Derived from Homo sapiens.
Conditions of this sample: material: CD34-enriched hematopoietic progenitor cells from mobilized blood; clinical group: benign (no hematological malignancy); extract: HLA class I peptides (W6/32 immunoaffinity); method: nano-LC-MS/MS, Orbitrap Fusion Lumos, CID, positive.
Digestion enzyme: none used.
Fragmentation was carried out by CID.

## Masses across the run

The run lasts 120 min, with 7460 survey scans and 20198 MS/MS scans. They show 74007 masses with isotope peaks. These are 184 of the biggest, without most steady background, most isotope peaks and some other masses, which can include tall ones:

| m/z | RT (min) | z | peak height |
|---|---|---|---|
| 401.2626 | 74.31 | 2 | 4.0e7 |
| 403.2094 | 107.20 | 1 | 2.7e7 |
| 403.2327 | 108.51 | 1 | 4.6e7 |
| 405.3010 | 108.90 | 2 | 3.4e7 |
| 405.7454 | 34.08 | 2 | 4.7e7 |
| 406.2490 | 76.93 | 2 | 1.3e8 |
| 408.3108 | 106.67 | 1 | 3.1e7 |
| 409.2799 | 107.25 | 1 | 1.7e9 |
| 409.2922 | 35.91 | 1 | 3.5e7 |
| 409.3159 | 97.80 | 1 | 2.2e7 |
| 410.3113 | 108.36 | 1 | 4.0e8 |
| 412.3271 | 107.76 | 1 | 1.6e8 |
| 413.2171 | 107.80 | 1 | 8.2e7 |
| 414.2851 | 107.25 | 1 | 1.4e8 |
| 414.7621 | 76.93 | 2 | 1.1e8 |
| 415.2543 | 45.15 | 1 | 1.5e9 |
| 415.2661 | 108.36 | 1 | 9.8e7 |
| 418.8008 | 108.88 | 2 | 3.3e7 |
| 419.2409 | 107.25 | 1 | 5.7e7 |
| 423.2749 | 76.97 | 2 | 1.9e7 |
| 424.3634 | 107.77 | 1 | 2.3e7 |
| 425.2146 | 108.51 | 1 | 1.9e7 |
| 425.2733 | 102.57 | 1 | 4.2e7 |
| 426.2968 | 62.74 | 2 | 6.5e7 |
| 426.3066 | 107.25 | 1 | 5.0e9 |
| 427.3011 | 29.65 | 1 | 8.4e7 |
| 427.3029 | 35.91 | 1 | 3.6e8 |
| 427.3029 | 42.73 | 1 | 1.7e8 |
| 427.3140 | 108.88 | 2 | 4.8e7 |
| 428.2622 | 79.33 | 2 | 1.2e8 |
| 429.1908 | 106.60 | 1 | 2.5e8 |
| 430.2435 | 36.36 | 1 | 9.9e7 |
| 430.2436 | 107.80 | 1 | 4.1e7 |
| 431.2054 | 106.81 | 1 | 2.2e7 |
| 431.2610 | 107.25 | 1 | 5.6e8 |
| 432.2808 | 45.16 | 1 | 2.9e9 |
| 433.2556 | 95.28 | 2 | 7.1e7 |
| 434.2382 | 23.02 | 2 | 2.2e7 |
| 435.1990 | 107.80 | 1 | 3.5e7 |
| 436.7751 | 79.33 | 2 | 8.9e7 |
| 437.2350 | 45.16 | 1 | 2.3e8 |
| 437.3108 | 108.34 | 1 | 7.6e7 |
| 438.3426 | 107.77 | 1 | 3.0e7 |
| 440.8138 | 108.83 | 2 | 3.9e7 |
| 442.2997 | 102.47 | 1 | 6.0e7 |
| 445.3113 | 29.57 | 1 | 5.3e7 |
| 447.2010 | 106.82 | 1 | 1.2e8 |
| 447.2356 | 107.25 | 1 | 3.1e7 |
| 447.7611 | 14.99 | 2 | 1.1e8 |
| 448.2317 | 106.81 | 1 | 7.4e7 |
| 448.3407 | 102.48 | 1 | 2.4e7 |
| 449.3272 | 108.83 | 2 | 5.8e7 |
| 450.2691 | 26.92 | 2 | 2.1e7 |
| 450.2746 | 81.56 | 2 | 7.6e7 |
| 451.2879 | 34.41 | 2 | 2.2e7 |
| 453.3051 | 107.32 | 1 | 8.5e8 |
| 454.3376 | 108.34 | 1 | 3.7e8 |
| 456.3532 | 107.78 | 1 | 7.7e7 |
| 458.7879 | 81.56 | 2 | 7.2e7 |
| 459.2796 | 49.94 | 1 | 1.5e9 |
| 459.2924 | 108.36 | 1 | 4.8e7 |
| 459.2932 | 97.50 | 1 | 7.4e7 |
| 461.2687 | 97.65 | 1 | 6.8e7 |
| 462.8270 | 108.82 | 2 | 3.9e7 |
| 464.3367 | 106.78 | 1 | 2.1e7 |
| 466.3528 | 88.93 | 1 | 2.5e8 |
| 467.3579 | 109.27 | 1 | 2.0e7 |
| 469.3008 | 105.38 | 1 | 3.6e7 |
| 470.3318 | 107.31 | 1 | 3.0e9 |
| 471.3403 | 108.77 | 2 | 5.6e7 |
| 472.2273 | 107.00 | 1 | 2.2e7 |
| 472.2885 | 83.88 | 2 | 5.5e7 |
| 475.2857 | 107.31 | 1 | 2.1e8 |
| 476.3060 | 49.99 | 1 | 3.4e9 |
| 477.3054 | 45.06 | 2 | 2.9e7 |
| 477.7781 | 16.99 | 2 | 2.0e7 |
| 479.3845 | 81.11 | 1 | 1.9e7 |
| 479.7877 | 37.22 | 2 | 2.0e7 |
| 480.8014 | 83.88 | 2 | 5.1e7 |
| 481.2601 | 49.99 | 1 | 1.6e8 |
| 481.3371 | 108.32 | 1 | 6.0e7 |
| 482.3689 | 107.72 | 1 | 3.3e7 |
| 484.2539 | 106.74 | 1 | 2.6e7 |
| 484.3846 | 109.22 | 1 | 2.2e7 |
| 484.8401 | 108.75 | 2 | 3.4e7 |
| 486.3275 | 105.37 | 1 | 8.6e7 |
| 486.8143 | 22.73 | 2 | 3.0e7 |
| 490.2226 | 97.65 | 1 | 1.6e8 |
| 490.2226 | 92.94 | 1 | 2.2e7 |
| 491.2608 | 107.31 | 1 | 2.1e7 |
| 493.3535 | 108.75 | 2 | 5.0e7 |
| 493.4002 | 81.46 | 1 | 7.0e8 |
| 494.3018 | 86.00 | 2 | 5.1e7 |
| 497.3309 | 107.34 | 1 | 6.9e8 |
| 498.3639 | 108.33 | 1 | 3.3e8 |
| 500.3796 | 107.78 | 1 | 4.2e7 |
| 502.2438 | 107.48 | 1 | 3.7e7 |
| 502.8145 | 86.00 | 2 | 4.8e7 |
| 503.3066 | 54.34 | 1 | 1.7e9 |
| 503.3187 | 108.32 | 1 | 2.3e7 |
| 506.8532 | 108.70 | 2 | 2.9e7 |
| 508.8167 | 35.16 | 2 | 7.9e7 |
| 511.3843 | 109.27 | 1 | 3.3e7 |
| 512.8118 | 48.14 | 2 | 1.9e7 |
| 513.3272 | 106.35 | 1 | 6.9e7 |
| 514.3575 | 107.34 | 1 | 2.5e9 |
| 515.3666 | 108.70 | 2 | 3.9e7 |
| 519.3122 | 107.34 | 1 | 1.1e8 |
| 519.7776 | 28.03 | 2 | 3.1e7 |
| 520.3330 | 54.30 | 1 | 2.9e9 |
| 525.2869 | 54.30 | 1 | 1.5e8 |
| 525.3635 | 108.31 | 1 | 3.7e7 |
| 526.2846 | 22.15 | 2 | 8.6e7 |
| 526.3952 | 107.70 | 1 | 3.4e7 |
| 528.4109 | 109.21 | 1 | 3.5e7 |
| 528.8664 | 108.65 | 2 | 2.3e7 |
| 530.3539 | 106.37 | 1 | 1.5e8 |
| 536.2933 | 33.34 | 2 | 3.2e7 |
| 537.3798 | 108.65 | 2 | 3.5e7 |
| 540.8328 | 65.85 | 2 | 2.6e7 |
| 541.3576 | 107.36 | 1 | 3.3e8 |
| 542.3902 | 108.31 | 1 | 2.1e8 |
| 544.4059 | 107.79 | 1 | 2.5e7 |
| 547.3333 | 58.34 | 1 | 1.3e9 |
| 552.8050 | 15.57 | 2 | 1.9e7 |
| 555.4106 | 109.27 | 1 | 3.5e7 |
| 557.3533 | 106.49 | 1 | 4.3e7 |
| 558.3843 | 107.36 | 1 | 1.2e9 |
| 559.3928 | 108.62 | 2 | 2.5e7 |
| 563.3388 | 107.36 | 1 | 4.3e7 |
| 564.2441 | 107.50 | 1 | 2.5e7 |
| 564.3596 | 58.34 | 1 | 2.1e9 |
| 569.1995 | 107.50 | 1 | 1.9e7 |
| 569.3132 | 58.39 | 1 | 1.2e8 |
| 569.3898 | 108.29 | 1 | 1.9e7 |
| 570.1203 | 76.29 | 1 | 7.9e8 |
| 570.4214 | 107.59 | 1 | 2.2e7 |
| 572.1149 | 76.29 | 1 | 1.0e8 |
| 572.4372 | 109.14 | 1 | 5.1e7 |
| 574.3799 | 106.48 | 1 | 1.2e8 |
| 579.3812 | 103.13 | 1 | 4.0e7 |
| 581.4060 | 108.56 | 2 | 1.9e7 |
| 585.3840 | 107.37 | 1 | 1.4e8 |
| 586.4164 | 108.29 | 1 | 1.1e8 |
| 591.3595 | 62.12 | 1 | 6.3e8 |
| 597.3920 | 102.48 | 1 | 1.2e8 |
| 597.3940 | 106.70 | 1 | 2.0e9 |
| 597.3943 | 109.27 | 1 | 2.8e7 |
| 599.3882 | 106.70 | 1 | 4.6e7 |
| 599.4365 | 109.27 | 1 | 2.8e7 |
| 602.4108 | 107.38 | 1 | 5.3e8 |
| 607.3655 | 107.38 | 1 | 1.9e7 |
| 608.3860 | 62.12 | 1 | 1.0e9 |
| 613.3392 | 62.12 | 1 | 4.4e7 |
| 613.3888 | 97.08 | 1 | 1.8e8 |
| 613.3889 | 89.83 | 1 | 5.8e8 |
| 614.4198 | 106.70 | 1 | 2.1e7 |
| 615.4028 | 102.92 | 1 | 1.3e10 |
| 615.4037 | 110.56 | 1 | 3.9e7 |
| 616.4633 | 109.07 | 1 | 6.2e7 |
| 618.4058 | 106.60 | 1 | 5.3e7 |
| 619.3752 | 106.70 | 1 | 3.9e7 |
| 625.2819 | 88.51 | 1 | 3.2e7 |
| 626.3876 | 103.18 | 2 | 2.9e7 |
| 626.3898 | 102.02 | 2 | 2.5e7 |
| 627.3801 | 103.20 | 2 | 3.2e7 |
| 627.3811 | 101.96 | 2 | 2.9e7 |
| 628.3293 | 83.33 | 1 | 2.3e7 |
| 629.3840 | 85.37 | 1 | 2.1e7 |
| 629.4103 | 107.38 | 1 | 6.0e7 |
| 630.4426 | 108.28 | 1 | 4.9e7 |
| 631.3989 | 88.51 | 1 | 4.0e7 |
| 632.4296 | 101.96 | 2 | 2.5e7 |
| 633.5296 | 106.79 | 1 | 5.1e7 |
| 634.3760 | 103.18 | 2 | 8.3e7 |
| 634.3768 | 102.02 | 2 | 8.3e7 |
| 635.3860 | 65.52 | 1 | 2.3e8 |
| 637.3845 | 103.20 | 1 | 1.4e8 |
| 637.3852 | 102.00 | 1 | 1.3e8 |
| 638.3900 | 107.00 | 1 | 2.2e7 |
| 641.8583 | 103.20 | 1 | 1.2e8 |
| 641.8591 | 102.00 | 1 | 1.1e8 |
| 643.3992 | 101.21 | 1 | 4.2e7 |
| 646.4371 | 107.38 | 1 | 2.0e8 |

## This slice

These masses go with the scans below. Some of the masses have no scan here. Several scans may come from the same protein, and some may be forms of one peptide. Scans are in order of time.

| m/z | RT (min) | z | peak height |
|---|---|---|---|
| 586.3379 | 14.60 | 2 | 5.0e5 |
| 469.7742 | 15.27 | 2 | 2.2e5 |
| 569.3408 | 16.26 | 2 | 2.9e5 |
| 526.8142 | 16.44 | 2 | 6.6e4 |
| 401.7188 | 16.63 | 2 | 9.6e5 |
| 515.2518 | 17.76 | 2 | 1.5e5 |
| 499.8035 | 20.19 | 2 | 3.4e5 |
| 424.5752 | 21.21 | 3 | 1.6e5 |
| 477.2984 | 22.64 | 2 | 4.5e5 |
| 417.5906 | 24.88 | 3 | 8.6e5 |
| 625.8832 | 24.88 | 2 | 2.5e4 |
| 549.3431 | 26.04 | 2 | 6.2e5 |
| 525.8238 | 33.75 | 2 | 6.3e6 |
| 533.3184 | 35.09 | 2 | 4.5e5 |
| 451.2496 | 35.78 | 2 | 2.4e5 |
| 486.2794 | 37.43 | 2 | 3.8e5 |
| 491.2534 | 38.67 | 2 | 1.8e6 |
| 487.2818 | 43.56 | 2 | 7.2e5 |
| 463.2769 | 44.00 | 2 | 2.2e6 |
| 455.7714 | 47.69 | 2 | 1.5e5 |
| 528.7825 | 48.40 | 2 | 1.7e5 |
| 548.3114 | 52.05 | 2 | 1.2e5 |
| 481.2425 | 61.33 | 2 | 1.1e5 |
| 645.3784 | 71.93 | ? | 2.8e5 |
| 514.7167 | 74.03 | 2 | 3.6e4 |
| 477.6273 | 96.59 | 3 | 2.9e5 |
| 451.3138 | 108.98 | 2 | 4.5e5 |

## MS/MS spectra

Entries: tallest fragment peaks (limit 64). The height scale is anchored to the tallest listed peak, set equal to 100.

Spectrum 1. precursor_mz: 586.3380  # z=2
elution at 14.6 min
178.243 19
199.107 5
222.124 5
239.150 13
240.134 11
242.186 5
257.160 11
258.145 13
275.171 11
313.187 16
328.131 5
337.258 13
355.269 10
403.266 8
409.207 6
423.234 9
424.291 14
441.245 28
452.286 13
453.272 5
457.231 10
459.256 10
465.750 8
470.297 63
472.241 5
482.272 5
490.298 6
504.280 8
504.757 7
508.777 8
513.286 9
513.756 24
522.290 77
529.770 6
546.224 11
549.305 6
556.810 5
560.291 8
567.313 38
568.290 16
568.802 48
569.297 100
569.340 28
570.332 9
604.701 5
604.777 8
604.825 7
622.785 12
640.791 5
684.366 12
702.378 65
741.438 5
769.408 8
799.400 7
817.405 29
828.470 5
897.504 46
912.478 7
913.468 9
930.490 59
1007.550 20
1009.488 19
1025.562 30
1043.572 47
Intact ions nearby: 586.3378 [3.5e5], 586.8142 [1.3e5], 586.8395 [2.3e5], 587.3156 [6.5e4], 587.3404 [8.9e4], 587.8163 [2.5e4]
Peak assignments:
- y2, 275.171
- y3, 403.266
- y4, 490.298
- y6, 702.378
- y7, 817.405
- y7^2+, 409.207
- y8, 930.490
- y8^2+, 465.750
- y9, 1043.572
- y9^2+, 522.290
- b2, 242.186
- b3, 355.269
- b4, 470.297
- b7, 769.408
- b8, 897.504
- b9, 1025.562
- b9^2+, 513.286
- y2-H2O, 257.160
- y2-NH3, 258.145
- y5-H2O, 569.340
- y6-H2O, 684.366
- y7-H2O, 799.400
- y8-H2O, 912.478
- y8-NH3, 913.468
- y8-NH3^2+, 457.231
- b3-H2O, 337.258
- b4-H2O, 452.286
- b4-NH3, 453.272
- b5-H2O, 567.313
- b9-H2O, 1007.550
- b9-H2O^2+, 504.280
- internal PSK, 313.187
- internal PSKQ, 441.245
Best hit: KLLDDPSKQK (almost certain)
Source protein: SWI/SNF-related matrix-associated actin-dependent regulator of chromatin subfamily D member 2 (SMARCD2, Q92925) (or a close relative)

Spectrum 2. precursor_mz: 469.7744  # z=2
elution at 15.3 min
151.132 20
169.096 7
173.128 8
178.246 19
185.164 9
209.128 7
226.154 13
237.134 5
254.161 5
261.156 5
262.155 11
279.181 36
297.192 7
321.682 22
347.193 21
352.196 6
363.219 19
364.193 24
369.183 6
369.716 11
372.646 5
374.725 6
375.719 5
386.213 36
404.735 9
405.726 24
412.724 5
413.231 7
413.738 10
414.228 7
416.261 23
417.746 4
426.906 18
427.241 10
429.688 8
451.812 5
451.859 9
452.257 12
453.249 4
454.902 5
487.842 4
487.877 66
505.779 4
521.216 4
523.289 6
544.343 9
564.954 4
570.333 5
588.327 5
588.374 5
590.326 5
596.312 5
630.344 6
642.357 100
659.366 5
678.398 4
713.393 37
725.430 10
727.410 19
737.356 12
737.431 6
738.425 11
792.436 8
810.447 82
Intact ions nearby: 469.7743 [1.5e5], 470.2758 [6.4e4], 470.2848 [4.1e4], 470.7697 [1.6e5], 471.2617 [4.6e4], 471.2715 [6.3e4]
Peak assignments:
- y4, 416.261
- y6, 642.357
- y6^2+, 321.682
- y7, 713.393
- y8, 810.447
- y8^2+, 405.726
- b2, 226.154
- b3, 297.192
- b5, 523.289
- b7^2+, 375.719
- y8-H2O, 792.436
- b2-NH3, 209.128
- b3-H2O, 279.181
- internal PA, 169.096
Best hit: KPAPEARGL (almost certain)
Source protein: CCAAT/enhancer-binding protein epsilon (CEBPE, Q15744)

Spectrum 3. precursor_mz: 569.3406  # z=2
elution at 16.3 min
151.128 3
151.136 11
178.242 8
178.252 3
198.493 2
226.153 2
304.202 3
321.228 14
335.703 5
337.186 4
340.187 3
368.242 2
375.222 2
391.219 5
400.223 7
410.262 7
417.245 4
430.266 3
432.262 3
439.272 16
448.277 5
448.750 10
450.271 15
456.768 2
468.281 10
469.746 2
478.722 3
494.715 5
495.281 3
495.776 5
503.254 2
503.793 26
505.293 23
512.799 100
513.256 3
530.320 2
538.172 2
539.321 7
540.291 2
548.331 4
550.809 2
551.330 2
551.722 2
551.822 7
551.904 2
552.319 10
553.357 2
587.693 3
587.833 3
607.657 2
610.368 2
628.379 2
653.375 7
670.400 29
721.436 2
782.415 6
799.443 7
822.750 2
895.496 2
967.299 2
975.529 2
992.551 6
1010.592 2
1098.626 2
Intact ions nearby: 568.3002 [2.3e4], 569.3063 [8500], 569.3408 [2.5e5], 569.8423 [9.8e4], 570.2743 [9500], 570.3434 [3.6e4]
Peak assignments:
- y3, 417.245
- y5, 670.400
- y5^2+, 335.703
- y6, 799.443
- y6^2+, 400.223
- y7^2+, 456.768
- y8^2+, 505.293
- b2, 226.153
- b4, 468.281
- b6, 721.436
- b7^2+, 439.272
- b8^2+, 503.793
- y5-NH3, 653.375
- y6-NH3, 782.415
- y6-H2O^2+, 391.219
- y7-NH3, 895.496
- y8-NH3, 992.551
- b3-H2O, 321.228
- b4-H2O, 450.271
- b7-H2O^2+, 430.266
- b8-NH3^2+, 495.281
- internal PIE, 340.187
- internal PRR, 410.262
Best hit: KPIEPRREL (almost certain)
Source protein: Hematopoietic SH2 domain-containing protein (HSH2D, Q96JZ2)

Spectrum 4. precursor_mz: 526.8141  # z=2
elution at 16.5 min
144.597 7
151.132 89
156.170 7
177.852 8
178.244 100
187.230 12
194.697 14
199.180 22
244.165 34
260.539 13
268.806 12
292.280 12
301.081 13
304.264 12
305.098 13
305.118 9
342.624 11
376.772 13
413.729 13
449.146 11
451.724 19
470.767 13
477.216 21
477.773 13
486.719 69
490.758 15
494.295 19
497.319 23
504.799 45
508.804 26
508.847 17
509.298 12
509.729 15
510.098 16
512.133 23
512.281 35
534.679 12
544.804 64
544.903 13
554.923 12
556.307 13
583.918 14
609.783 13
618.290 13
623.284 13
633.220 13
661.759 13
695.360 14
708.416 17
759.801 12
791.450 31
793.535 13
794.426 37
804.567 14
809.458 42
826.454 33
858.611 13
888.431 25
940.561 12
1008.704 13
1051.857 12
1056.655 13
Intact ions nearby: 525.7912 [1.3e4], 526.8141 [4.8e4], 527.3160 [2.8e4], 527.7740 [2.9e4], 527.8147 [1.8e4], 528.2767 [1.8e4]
Peak assignments:
- y2, 244.165
- y5, 556.307
- y7, 826.454
- y7^2+, 413.729
- b4, 497.319
- b6, 708.416
- b7, 809.458
- b7-H2O, 791.450
- a2, 199.180
Best hit: IINRPNTPK (highly likely)
Source protein: Transportin-1 (TNPO1, Q92973) (or a close relative)

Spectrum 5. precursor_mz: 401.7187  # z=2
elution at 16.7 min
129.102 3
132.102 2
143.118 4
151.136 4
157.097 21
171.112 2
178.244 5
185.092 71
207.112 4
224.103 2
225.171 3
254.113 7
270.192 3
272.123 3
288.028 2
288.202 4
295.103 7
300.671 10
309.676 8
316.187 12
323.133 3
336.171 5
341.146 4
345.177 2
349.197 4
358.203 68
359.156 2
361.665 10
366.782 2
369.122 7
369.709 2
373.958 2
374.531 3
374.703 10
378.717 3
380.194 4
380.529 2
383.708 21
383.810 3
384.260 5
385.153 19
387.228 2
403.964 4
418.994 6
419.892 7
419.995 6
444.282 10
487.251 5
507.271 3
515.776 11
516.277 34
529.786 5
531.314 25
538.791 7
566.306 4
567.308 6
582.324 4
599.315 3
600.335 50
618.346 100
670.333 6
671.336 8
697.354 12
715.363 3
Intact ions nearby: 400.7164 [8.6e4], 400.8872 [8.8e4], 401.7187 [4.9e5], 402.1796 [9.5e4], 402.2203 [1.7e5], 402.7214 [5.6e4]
Peak assignments:
- y1, 132.102
- y3, 316.187
- y4, 444.282
- y5, 531.314
- y6, 618.346
- y6^2+, 309.676
- y7^2+, 358.203
- b2, 185.092
- b3, 272.123
- b4, 359.156
- b5, 487.251
- b7, 671.336
- b7^2+, 336.171
- y6-H2O, 600.335
- y6-H2O^2+, 300.671
- y7-H2O^2+, 349.197
- b3-H2O, 254.113
- b4-H2O, 341.146
- a2, 157.097
Best hit: SPSSKPSL (almost certain)
Source protein: Pre-mRNA-processing factor 17 (CDC40, O60508)

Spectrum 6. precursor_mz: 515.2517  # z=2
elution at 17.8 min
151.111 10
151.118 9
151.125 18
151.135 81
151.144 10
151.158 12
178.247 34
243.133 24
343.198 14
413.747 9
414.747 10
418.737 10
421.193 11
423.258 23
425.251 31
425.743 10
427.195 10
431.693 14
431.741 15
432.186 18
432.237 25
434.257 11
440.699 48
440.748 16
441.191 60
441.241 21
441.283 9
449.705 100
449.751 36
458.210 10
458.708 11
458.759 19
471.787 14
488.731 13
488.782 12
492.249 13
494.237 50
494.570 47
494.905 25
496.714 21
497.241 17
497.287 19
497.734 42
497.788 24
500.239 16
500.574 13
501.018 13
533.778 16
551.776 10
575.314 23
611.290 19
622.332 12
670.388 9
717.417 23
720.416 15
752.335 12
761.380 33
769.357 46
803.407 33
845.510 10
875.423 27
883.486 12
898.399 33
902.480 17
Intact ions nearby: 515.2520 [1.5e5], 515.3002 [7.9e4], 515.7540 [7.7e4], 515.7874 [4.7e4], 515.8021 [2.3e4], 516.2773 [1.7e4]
Peak assignments:
- y5, 575.314
- y7, 761.380
- y8, 875.423
- b6, 611.290
- b8, 769.357
- b9, 898.399
- b9^2+, 449.705
- y2-H2O, 243.133
- b8-NH3, 752.335
- b9-H2O^2+, 440.699
- b9-NH3^2+, 441.191
Best hit: GPNGERSAEL (almost certain)
Source protein: Lysine-specific demethylase 3B (KDM3B, Q7LBC6)

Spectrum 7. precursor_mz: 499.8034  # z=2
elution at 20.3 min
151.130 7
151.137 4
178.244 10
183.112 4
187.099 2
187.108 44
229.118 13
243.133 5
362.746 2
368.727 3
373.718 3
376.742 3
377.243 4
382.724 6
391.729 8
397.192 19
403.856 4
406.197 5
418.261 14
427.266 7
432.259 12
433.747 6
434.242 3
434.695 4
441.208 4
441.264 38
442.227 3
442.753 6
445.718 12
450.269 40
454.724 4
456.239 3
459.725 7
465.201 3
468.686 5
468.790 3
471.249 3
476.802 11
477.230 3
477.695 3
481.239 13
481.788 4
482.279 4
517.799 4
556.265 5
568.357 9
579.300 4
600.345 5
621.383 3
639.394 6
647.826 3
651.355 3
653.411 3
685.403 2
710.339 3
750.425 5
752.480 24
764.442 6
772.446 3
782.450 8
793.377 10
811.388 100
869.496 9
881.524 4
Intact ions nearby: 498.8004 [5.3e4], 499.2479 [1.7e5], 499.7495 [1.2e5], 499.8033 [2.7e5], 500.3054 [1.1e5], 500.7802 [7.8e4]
Peak assignments:
- y8^2+, 450.269
- b5, 568.357
- b6, 639.394
- b7, 752.480
- b7^2+, 376.742
- b8, 881.524
- b8^2+, 441.264
- y2-H2O, 229.118
- b6-H2O, 621.383
- b8-H2O^2+, 432.259
- internal PRSKAL, 653.411
Best hit: VPRSKALEV (almost certain)
Source protein: Aldo-keto reductase family 1 member C3 (AKR1C3, P42330)

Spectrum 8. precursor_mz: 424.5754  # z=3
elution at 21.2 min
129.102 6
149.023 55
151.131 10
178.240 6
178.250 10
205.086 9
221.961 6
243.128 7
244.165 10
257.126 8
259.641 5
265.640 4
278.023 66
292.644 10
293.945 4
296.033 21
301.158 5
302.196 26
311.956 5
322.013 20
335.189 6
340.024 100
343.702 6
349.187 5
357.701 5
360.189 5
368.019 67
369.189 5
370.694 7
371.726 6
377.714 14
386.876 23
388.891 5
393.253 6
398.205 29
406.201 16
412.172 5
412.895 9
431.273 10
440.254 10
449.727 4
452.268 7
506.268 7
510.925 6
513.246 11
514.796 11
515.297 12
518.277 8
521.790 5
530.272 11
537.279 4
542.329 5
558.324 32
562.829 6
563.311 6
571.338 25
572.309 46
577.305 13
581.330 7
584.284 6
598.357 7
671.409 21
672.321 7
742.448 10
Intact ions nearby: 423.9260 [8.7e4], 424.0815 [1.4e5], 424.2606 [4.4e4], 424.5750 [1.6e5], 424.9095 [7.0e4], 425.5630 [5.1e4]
Peak assignments:
- y2, 244.165
- y5, 558.324
- y6, 671.409
- y7, 742.448
- y7^2+, 371.726
- y8^2+, 440.254
- y9^2+, 521.790
- y10^2+, 572.309
- b4, 530.272
- b4^2+, 265.640
- b5^2+, 301.158
- b6^2+, 357.701
- b10^2+, 563.311
- y1-H2O, 129.102
- b4-NH3, 513.246
- b4-NH3^2+, 257.126
- b5-NH3, 584.284
- b5-NH3^2+, 292.644
- b6-NH3^2+, 349.187
- b8-NH3^2+, 449.727
- b9-NH3^2+, 506.268
Best hit: KTYHALSNLPK (almost certain)
Source protein: 26S proteasome non-ATPase regulatory subunit 11 (PSMD11, O00231)

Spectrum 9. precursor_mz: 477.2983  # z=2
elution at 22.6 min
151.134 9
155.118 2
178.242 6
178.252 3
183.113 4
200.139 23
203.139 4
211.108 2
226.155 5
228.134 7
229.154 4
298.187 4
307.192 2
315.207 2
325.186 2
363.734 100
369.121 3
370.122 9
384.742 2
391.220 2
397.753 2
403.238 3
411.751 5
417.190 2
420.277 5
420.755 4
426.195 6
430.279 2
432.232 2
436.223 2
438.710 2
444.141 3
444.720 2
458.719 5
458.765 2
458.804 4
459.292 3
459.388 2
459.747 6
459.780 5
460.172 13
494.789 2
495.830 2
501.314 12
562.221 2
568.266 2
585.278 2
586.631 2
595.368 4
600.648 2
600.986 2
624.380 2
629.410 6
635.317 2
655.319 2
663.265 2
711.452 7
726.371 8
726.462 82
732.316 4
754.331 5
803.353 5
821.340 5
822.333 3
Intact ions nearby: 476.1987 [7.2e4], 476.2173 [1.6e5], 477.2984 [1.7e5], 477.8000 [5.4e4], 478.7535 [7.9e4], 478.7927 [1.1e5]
Peak assignments:
- y2, 203.139
- y4, 430.279
- y5, 501.314
- y6, 629.410
- y6^2+, 315.207
- y7, 726.462
- y7^2+, 363.734
- y8^2+, 420.277
- b2, 228.134
- b3, 325.186
- b8^2+, 411.751
- b2-NH3, 211.108
- b8-NH3^2+, 403.238
- a2, 200.139
- internal PK, 226.155
- internal PKARAA, 595.368
Best hit: NLPKARAAL (almost certain)
Source protein: 26S proteasome non-ATPase regulatory subunit 11 (PSMD11, O00231)

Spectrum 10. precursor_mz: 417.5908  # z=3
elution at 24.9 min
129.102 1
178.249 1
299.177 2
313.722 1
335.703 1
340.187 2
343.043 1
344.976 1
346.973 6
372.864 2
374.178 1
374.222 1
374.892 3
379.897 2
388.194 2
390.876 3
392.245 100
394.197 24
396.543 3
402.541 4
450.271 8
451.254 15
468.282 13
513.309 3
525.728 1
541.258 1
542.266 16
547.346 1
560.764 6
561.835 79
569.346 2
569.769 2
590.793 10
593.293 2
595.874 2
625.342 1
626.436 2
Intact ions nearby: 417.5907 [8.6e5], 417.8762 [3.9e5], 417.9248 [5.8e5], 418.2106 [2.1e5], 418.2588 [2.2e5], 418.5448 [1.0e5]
Against scan 3, the neutral mass is about 113.08 Da heavier. Shared peaks include scan 3's b4. Shifted by that mass, divided by the ion's charge: scan 3's y5^2+ to 392.245 (y6^2+ here), y7^2+ to 513.309 (y8^2+ here), y8^2+ to 561.835 (y9^2+ here).
Peak assignments:
- y6^2+, 392.245
- y8^2+, 513.309
- y9^2+, 561.835
- y9^3+, 374.892
- b4, 468.282
- b4-H2O, 450.271
- b4-NH3, 451.254
- internal PIE, 340.187
Best hit: KPIEPRRELL (highly likely)
Source protein: Hematopoietic SH2 domain-containing protein (HSH2D, Q96JZ2)

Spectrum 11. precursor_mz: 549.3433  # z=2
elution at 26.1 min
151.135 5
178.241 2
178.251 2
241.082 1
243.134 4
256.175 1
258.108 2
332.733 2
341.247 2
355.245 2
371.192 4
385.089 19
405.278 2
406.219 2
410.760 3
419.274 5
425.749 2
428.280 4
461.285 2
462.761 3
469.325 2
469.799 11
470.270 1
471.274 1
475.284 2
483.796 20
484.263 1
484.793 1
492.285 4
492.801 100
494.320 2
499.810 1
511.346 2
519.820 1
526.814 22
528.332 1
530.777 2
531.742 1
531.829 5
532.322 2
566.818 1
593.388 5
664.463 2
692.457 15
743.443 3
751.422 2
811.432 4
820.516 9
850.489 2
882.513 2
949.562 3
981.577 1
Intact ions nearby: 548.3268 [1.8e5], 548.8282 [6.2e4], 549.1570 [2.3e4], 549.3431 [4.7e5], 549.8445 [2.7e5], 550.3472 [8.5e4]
Peak assignments:
- y6, 743.443
- y8^2+, 499.810
- b3, 355.245
- b4, 511.346
- b4^2+, 256.175
- b7^2+, 419.274
- b8^2+, 483.796
- y2-H2O, 243.134
- y3-H2O, 371.192
- y7-NH3, 882.513
- y8-NH3, 981.577
- b4-NH3, 494.320
- b5-NH3, 593.388
- b6-NH3, 692.457
- b7-NH3, 820.516
- b7-NH3^2+, 410.760
- b8-NH3, 949.562
- b8-NH3^2+, 475.284
Best hit: VVRRVVQEL (almost certain)
Source protein: Gasdermin-D (GSDMD, P57764)

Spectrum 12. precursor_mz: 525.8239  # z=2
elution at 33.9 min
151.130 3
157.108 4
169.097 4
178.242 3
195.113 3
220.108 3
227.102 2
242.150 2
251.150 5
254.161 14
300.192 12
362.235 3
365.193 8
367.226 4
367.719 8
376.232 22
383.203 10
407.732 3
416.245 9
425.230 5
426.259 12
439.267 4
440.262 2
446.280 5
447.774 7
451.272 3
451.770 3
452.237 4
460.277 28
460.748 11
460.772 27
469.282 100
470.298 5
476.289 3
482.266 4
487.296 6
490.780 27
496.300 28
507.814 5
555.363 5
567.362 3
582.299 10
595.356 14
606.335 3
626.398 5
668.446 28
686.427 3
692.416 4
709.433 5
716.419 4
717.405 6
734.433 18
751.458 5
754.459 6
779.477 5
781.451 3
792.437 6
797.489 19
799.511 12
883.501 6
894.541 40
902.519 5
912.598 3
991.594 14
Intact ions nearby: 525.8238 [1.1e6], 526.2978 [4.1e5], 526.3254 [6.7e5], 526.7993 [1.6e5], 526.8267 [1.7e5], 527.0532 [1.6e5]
Peak assignments:
- y3, 300.192
- y5, 555.363
- y6, 668.446
- y7, 797.489
- y8, 894.541
- y8^2+, 447.774
- b2, 254.161
- b3, 383.203
- b5, 595.356
- b6, 751.458
- b6^2+, 376.232
- b8^2+, 460.277
- y4-NH3, 439.267
- y7-H2O, 779.477
- b3-H2O, 365.193
- b6-NH3, 734.433
- b6-H2O^2+, 367.226
- b6-NH3^2+, 367.719
- b7-NH3^2+, 416.245
- b8-NH3, 902.519
- b8-H2O^2+, 451.272
- a5, 567.362
- internal PE, 227.102
- b8-H2O^2+ 13C, 451.770
Best hit: RPELVRPAL (almost certain)
Source protein: Aldo-keto reductase family 1 member C3 (AKR1C3, P42330) (or a close relative)
Probably co-isolated: APEQRPLQL, charge 2, m/z 526.30; its peaks: b2 169.097, y4 470.298, b5 582.299, y5 626.398, y6 754.459, b7 792.437, y7 883.501

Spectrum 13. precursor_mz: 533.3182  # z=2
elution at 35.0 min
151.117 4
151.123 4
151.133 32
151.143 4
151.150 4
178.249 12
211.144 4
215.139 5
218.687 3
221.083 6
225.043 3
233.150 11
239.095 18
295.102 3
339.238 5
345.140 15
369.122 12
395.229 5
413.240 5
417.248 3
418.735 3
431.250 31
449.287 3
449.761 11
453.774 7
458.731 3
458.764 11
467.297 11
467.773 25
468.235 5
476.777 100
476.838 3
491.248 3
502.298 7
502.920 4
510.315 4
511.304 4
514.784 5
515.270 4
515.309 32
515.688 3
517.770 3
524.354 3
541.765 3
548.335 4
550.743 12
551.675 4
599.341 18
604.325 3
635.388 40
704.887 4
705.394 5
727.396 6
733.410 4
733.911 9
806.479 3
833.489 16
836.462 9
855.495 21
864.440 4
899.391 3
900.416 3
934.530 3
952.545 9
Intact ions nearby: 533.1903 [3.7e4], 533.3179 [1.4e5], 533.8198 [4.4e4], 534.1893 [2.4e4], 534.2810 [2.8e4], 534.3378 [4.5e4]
Peak assignments:
- y2, 233.150
- y4, 431.250
- y6, 599.341
- y7, 727.396
- y8, 855.495
- y9, 952.545
- y9^2+, 476.777
- b2, 211.144
- b3, 339.238
- b4, 467.297
- b6, 635.388
- b8, 833.489
- b8^2+, 417.248
- b9, 934.530
- b9^2+, 467.773
- y2-H2O, 215.139
- y4-H2O, 413.240
- b4-H2O, 449.287
- b9-H2O^2+, 458.764
Best hit: LPKQPAPTTI (almost certain)
Source protein: Microtubule-associated protein 4 (MAP4, P27816)

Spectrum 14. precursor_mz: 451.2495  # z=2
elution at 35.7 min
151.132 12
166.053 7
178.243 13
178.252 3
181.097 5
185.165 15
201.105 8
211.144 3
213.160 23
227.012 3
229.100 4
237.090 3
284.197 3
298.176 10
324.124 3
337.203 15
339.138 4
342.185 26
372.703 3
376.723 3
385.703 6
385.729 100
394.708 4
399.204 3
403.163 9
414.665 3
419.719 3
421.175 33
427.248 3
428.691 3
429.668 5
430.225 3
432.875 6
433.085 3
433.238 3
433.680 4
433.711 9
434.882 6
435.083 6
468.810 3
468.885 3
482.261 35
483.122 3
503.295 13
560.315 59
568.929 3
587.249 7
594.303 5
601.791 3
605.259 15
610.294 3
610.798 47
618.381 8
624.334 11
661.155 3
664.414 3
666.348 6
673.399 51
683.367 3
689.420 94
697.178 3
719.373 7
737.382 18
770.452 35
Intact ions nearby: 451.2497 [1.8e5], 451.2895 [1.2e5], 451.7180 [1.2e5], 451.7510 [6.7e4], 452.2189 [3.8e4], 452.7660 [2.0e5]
Peak assignments:
- y5, 503.295
- y6, 560.315
- y7, 673.399
- y7^2+, 337.203
- y8, 770.452
- y8^2+, 385.729
- b2, 229.100
- b3, 342.185
- b4, 399.204
- b7, 683.367
- b8^2+, 385.703
- y8-H2O^2+, 376.723
- a2, 201.105
- internal PL, 211.144
Best hit: MPLGGRASL (almost certain)
Source protein: IQ domain-containing protein E (IQCE, Q6IPM2)

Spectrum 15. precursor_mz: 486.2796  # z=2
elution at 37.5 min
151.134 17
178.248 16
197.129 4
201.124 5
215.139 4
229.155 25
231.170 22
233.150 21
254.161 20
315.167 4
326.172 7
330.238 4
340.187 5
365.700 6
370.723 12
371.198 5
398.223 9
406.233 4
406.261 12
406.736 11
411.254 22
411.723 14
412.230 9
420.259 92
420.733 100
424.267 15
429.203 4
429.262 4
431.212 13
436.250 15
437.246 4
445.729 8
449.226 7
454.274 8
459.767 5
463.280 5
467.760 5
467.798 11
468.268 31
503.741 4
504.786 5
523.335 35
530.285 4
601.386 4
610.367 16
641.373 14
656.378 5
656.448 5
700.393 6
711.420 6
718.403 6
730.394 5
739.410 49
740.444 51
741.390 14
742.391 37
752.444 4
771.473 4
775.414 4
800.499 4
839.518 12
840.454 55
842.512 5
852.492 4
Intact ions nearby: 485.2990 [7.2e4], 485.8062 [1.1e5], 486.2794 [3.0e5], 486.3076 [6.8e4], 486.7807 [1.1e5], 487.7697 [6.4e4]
Peak assignments:
- y2, 233.150
- y4, 449.226
- y7, 718.403
- b2, 254.161
- b4, 424.267
- b5, 523.335
- b6, 610.367
- b7, 739.410
- b8, 840.454
- b8^2+, 420.733
- y2-H2O, 215.139
- y4-H2O, 431.212
- y5-H2O, 530.285
- y7-H2O, 700.393
- b4-H2O, 406.261
- b8-H2O^2+, 411.723
- a7, 711.420
Best hit: RPGLVSETL (almost certain)
Source protein: Protein timeless homolog (TIMELESS, Q9UNS1)

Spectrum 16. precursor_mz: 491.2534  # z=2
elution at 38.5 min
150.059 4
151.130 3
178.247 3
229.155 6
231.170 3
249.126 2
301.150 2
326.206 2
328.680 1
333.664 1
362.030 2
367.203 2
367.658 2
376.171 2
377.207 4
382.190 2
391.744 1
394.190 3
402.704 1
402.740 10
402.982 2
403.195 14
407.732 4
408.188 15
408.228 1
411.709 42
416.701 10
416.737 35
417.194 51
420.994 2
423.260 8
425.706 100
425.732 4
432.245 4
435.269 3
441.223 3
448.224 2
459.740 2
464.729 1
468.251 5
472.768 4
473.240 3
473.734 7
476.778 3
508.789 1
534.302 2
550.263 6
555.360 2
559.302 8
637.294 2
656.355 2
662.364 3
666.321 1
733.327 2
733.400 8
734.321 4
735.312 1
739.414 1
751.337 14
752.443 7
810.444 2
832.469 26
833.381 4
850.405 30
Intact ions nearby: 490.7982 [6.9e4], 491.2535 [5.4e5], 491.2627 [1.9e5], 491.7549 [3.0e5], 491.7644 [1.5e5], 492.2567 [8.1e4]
Peak assignments:
- y2, 231.170
- y4, 432.245
- b5, 550.263
- b6, 637.294
- b7, 751.337
- b7^2+, 376.171
- b8, 850.405
- b8^2+, 425.706
- b7-H2O, 733.327
- b7-NH3^2+, 367.658
- b8-NH3, 833.381
- b8-H2O^2+, 416.701
- b8-NH3^2+, 417.194
- internal SNV, 301.150
Best hit: SPHDISNVL (almost certain)
Source protein: Rho GTPase-activating protein 45 (ARHGAP45, Q92619)

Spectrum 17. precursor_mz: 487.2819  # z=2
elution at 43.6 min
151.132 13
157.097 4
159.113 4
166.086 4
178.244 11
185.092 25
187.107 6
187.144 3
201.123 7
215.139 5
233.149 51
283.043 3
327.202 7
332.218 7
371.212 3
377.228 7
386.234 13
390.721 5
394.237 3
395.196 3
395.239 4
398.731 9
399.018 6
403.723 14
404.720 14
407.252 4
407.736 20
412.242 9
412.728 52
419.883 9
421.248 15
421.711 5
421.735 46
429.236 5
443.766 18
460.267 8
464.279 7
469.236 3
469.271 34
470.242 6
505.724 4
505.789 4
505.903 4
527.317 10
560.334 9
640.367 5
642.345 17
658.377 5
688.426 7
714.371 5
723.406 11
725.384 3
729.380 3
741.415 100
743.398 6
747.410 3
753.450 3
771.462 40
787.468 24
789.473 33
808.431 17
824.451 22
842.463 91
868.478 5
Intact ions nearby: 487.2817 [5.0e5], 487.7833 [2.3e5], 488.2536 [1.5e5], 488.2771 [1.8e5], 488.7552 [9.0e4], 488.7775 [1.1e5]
Peak assignments:
- y2, 233.149
- y3, 332.218
- y5, 560.334
- y6, 688.426
- y7, 789.473
- y7^2+, 395.239
- y8^2+, 443.766
- b2, 185.092
- b5, 527.317
- b6, 642.345
- b7, 741.415
- b7^2+, 371.212
- b8, 842.463
- b8^2+, 421.735
- y2-H2O, 215.139
- y4-H2O, 429.236
- y7-H2O, 771.462
- y7-H2O^2+, 386.234
- b7-H2O, 723.406
- b8-H2O, 824.451
- b8-H2O^2+, 412.728
- a2, 157.097
- internal VT, 201.123
- internal PTK, 327.202
Best hit: SPTKLDVTL (almost certain)
Source protein: Microtubule-associated protein 4 (MAP4, P27816)

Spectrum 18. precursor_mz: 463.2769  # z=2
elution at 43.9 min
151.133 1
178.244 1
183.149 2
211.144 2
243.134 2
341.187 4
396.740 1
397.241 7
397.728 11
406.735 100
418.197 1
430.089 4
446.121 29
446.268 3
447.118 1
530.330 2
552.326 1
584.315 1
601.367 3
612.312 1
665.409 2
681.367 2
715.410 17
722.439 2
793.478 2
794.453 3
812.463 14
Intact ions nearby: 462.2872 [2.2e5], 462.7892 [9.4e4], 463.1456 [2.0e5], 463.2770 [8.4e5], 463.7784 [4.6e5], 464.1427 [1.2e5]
Peak assignments:
- y4, 530.330
- y5, 601.367
- y6, 715.410
- y7, 812.463
- y7^2+, 406.735
- b2, 211.144
- b5, 552.326
- b6, 665.409
- b7, 794.453
- b7^2+, 397.728
- y2-H2O, 243.134
- a2, 183.149
- internal PNARIE, 681.367
Best hit: IPNARIEL (almost certain)
Source protein: Cleavage and polyadenylation specificity factor subunit 1 (CPSF1, Q10570)

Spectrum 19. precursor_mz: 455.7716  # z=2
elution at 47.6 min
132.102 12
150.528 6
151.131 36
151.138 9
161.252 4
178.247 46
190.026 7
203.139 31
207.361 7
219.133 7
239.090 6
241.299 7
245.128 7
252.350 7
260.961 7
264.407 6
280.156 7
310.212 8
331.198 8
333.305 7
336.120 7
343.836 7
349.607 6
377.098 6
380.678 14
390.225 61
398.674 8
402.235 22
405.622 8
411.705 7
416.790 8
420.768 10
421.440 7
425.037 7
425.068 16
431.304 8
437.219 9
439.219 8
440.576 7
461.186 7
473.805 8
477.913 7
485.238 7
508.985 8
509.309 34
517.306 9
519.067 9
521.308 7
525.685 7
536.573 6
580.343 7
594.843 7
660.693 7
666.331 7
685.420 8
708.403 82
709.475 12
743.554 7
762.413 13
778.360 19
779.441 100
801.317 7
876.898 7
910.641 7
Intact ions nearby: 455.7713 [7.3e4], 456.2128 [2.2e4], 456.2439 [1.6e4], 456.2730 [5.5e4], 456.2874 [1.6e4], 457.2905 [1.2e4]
Peak assignments:
- y1, 132.102
- y2, 203.139
- y3, 331.198
- y4, 402.235
- b3, 310.212
- b5, 509.309
- b6, 580.343
- b7, 708.403
- b8, 779.441
- b8-NH3, 762.413
Best hit: VPLAQAQAL (almost certain)
Source protein: Protein FAM136A (FAM136A, Q96C01)

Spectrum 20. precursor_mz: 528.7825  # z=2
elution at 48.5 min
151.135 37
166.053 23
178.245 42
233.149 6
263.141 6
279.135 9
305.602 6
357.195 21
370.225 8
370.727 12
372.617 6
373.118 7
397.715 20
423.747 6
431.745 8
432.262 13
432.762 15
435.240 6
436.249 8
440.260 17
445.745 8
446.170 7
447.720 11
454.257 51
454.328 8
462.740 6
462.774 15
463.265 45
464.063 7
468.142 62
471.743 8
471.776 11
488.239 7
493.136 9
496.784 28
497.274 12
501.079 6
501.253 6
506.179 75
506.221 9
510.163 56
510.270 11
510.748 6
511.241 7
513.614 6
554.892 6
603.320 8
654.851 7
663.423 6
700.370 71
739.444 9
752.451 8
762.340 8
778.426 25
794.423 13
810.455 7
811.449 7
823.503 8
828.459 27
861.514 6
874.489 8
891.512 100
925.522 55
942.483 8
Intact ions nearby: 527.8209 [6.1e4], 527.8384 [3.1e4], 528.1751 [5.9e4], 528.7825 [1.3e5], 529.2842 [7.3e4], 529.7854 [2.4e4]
Peak assignments:
- y1, 166.053
- y2, 279.135
- y5, 603.320
- y6, 700.370
- y7, 828.459
- y8, 925.522
- y8^2+, 463.265
- b3, 357.195
- b4, 454.257
- b7, 778.426
- b8, 891.512
- y7-NH3, 811.449
- y8-CH4SO, 861.514
- b8-NH3, 874.489
- prec-CH4SO^2+, 496.784
Best hit: MPKPPNLIM(ox) (almost certain)
Source protein: Transcriptional regulator ATRX (ATRX, P46100)

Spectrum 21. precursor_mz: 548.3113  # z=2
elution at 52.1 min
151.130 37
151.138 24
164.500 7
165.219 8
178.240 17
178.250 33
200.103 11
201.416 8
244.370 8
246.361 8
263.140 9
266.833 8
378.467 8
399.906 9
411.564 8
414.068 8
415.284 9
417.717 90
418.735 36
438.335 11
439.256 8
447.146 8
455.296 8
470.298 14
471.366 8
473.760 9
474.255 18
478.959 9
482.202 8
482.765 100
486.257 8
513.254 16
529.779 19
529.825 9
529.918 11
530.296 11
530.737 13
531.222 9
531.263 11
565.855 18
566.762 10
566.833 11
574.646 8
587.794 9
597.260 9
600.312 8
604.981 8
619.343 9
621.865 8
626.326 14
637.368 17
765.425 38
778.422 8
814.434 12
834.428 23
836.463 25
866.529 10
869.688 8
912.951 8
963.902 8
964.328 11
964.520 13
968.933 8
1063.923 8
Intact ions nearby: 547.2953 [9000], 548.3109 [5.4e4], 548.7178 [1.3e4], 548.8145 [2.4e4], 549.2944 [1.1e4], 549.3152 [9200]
Peak assignments:
- y7, 814.434
- b6, 637.368
- b7, 765.425
- b8, 836.463
- b9, 964.520
Best hit: APLQQVQAQL (highly likely)
Source protein: X-box-binding protein 1 (XBP1, P17861)

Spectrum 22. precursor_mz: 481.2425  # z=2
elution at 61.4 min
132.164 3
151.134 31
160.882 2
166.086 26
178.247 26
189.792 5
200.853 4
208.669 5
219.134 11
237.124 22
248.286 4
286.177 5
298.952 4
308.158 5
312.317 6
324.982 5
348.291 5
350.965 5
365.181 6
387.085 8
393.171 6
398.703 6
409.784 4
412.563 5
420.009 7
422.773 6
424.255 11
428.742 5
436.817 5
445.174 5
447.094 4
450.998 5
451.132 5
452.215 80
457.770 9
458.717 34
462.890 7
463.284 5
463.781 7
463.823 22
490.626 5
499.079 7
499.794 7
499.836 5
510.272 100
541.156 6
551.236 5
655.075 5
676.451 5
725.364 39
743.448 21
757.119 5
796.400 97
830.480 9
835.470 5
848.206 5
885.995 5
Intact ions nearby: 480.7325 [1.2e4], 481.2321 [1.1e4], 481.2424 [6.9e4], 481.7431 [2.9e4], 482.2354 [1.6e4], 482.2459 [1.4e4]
Peak assignments:
- y1, 166.086
- y2, 237.124
- y3, 308.158
- y4, 365.181
- y5, 452.215
- b5, 510.272
- b8, 725.364
- b9, 796.400
Best hit: APPPFSGAAF (almost certain)
Source protein: Caspase recruitment domain-containing protein 8 (CARD8, Q9Y2G2)

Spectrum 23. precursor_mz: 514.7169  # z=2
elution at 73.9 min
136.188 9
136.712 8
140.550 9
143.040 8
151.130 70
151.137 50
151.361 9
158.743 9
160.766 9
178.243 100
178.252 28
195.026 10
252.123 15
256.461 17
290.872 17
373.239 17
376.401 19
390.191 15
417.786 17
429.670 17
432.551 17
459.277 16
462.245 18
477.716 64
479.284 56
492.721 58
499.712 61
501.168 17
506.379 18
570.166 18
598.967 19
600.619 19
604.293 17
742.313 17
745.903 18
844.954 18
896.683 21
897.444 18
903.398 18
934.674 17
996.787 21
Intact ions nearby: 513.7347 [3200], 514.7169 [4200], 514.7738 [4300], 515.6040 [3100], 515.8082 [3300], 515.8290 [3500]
Peak assignments: none
Best hit: none found

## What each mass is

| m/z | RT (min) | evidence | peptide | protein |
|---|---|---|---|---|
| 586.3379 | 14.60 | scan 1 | KLLDDPSKQK | SMARCD2 (or a close relative) |
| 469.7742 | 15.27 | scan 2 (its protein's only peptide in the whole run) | KPAPEARGL | CEBPE (rests on one peptide) |
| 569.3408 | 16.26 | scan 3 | KPIEPRREL | HSH2D |
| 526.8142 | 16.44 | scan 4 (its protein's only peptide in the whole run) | IINRPNTPK | TNPO1 (or a close relative) (rests on one peptide) |
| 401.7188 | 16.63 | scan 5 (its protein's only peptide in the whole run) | SPSSKPSL | CDC40 (rests on one peptide) |
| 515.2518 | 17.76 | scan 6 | GPNGERSAEL | KDM3B |
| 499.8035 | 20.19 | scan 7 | VPRSKALEV | AKR1C3 |
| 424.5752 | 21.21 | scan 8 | KTYHALSNLPK | PSMD11 |
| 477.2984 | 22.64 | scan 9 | NLPKARAAL | PSMD11 |
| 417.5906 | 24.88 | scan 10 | KPIEPRRELL | HSH2D |
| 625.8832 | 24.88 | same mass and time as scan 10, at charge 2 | KPIEPRRELL | HSH2D |
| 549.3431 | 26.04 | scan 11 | VVRRVVQEL | GSDMD |
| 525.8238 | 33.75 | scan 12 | RPELVRPAL | AKR1C3 (or a close relative) |
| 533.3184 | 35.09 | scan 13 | LPKQPAPTTI | MAP4 |
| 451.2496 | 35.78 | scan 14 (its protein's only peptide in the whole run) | MPLGGRASL | IQCE (rests on one peptide) |
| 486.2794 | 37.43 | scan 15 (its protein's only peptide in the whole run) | RPGLVSETL | TIMELESS (rests on one peptide) |
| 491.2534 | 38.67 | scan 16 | SPHDISNVL | ARHGAP45 |
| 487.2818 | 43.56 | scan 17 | SPTKLDVTL | MAP4 |
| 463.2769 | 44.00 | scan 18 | IPNARIEL | CPSF1 |
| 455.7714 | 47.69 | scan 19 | VPLAQAQAL | FAM136A |
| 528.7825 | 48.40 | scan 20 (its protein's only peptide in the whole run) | MPKPPNLIM(ox) | ATRX (rests on one peptide) |
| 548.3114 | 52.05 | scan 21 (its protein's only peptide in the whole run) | APLQQVQAQL | XBP1 (rests on one peptide) |
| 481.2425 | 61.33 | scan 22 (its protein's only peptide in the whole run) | APPPFSGAAF | CARD8 (rests on one peptide) |
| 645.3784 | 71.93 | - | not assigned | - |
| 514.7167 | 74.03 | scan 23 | not assigned | - |
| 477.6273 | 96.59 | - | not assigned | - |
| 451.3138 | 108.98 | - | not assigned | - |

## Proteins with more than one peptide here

- Scans 3 and 10: 2 peptides of Hematopoietic SH2 domain-containing protein (HSH2D, Q96JZ2). These scans cover residues 112-121 of its 352 residues.
- Scans 7 and 12: 2 peptides of Aldo-keto reductase family 1 member C3 (AKR1C3, P42330). These scans cover residues 29-37 and 91-99 of its 323 residues. 1 of the peptides could also come from a close relative.
- Scans 8 and 9: 2 peptides of 26S proteasome non-ATPase regulatory subunit 11 (PSMD11, O00231). These scans cover residues 175-190 of its 422 residues.
- Scans 13 and 17: 2 peptides of Microtubule-associated protein 4 (MAP4, P27816). These scans cover residues 280-288 and 724-733 of its 1152 residues.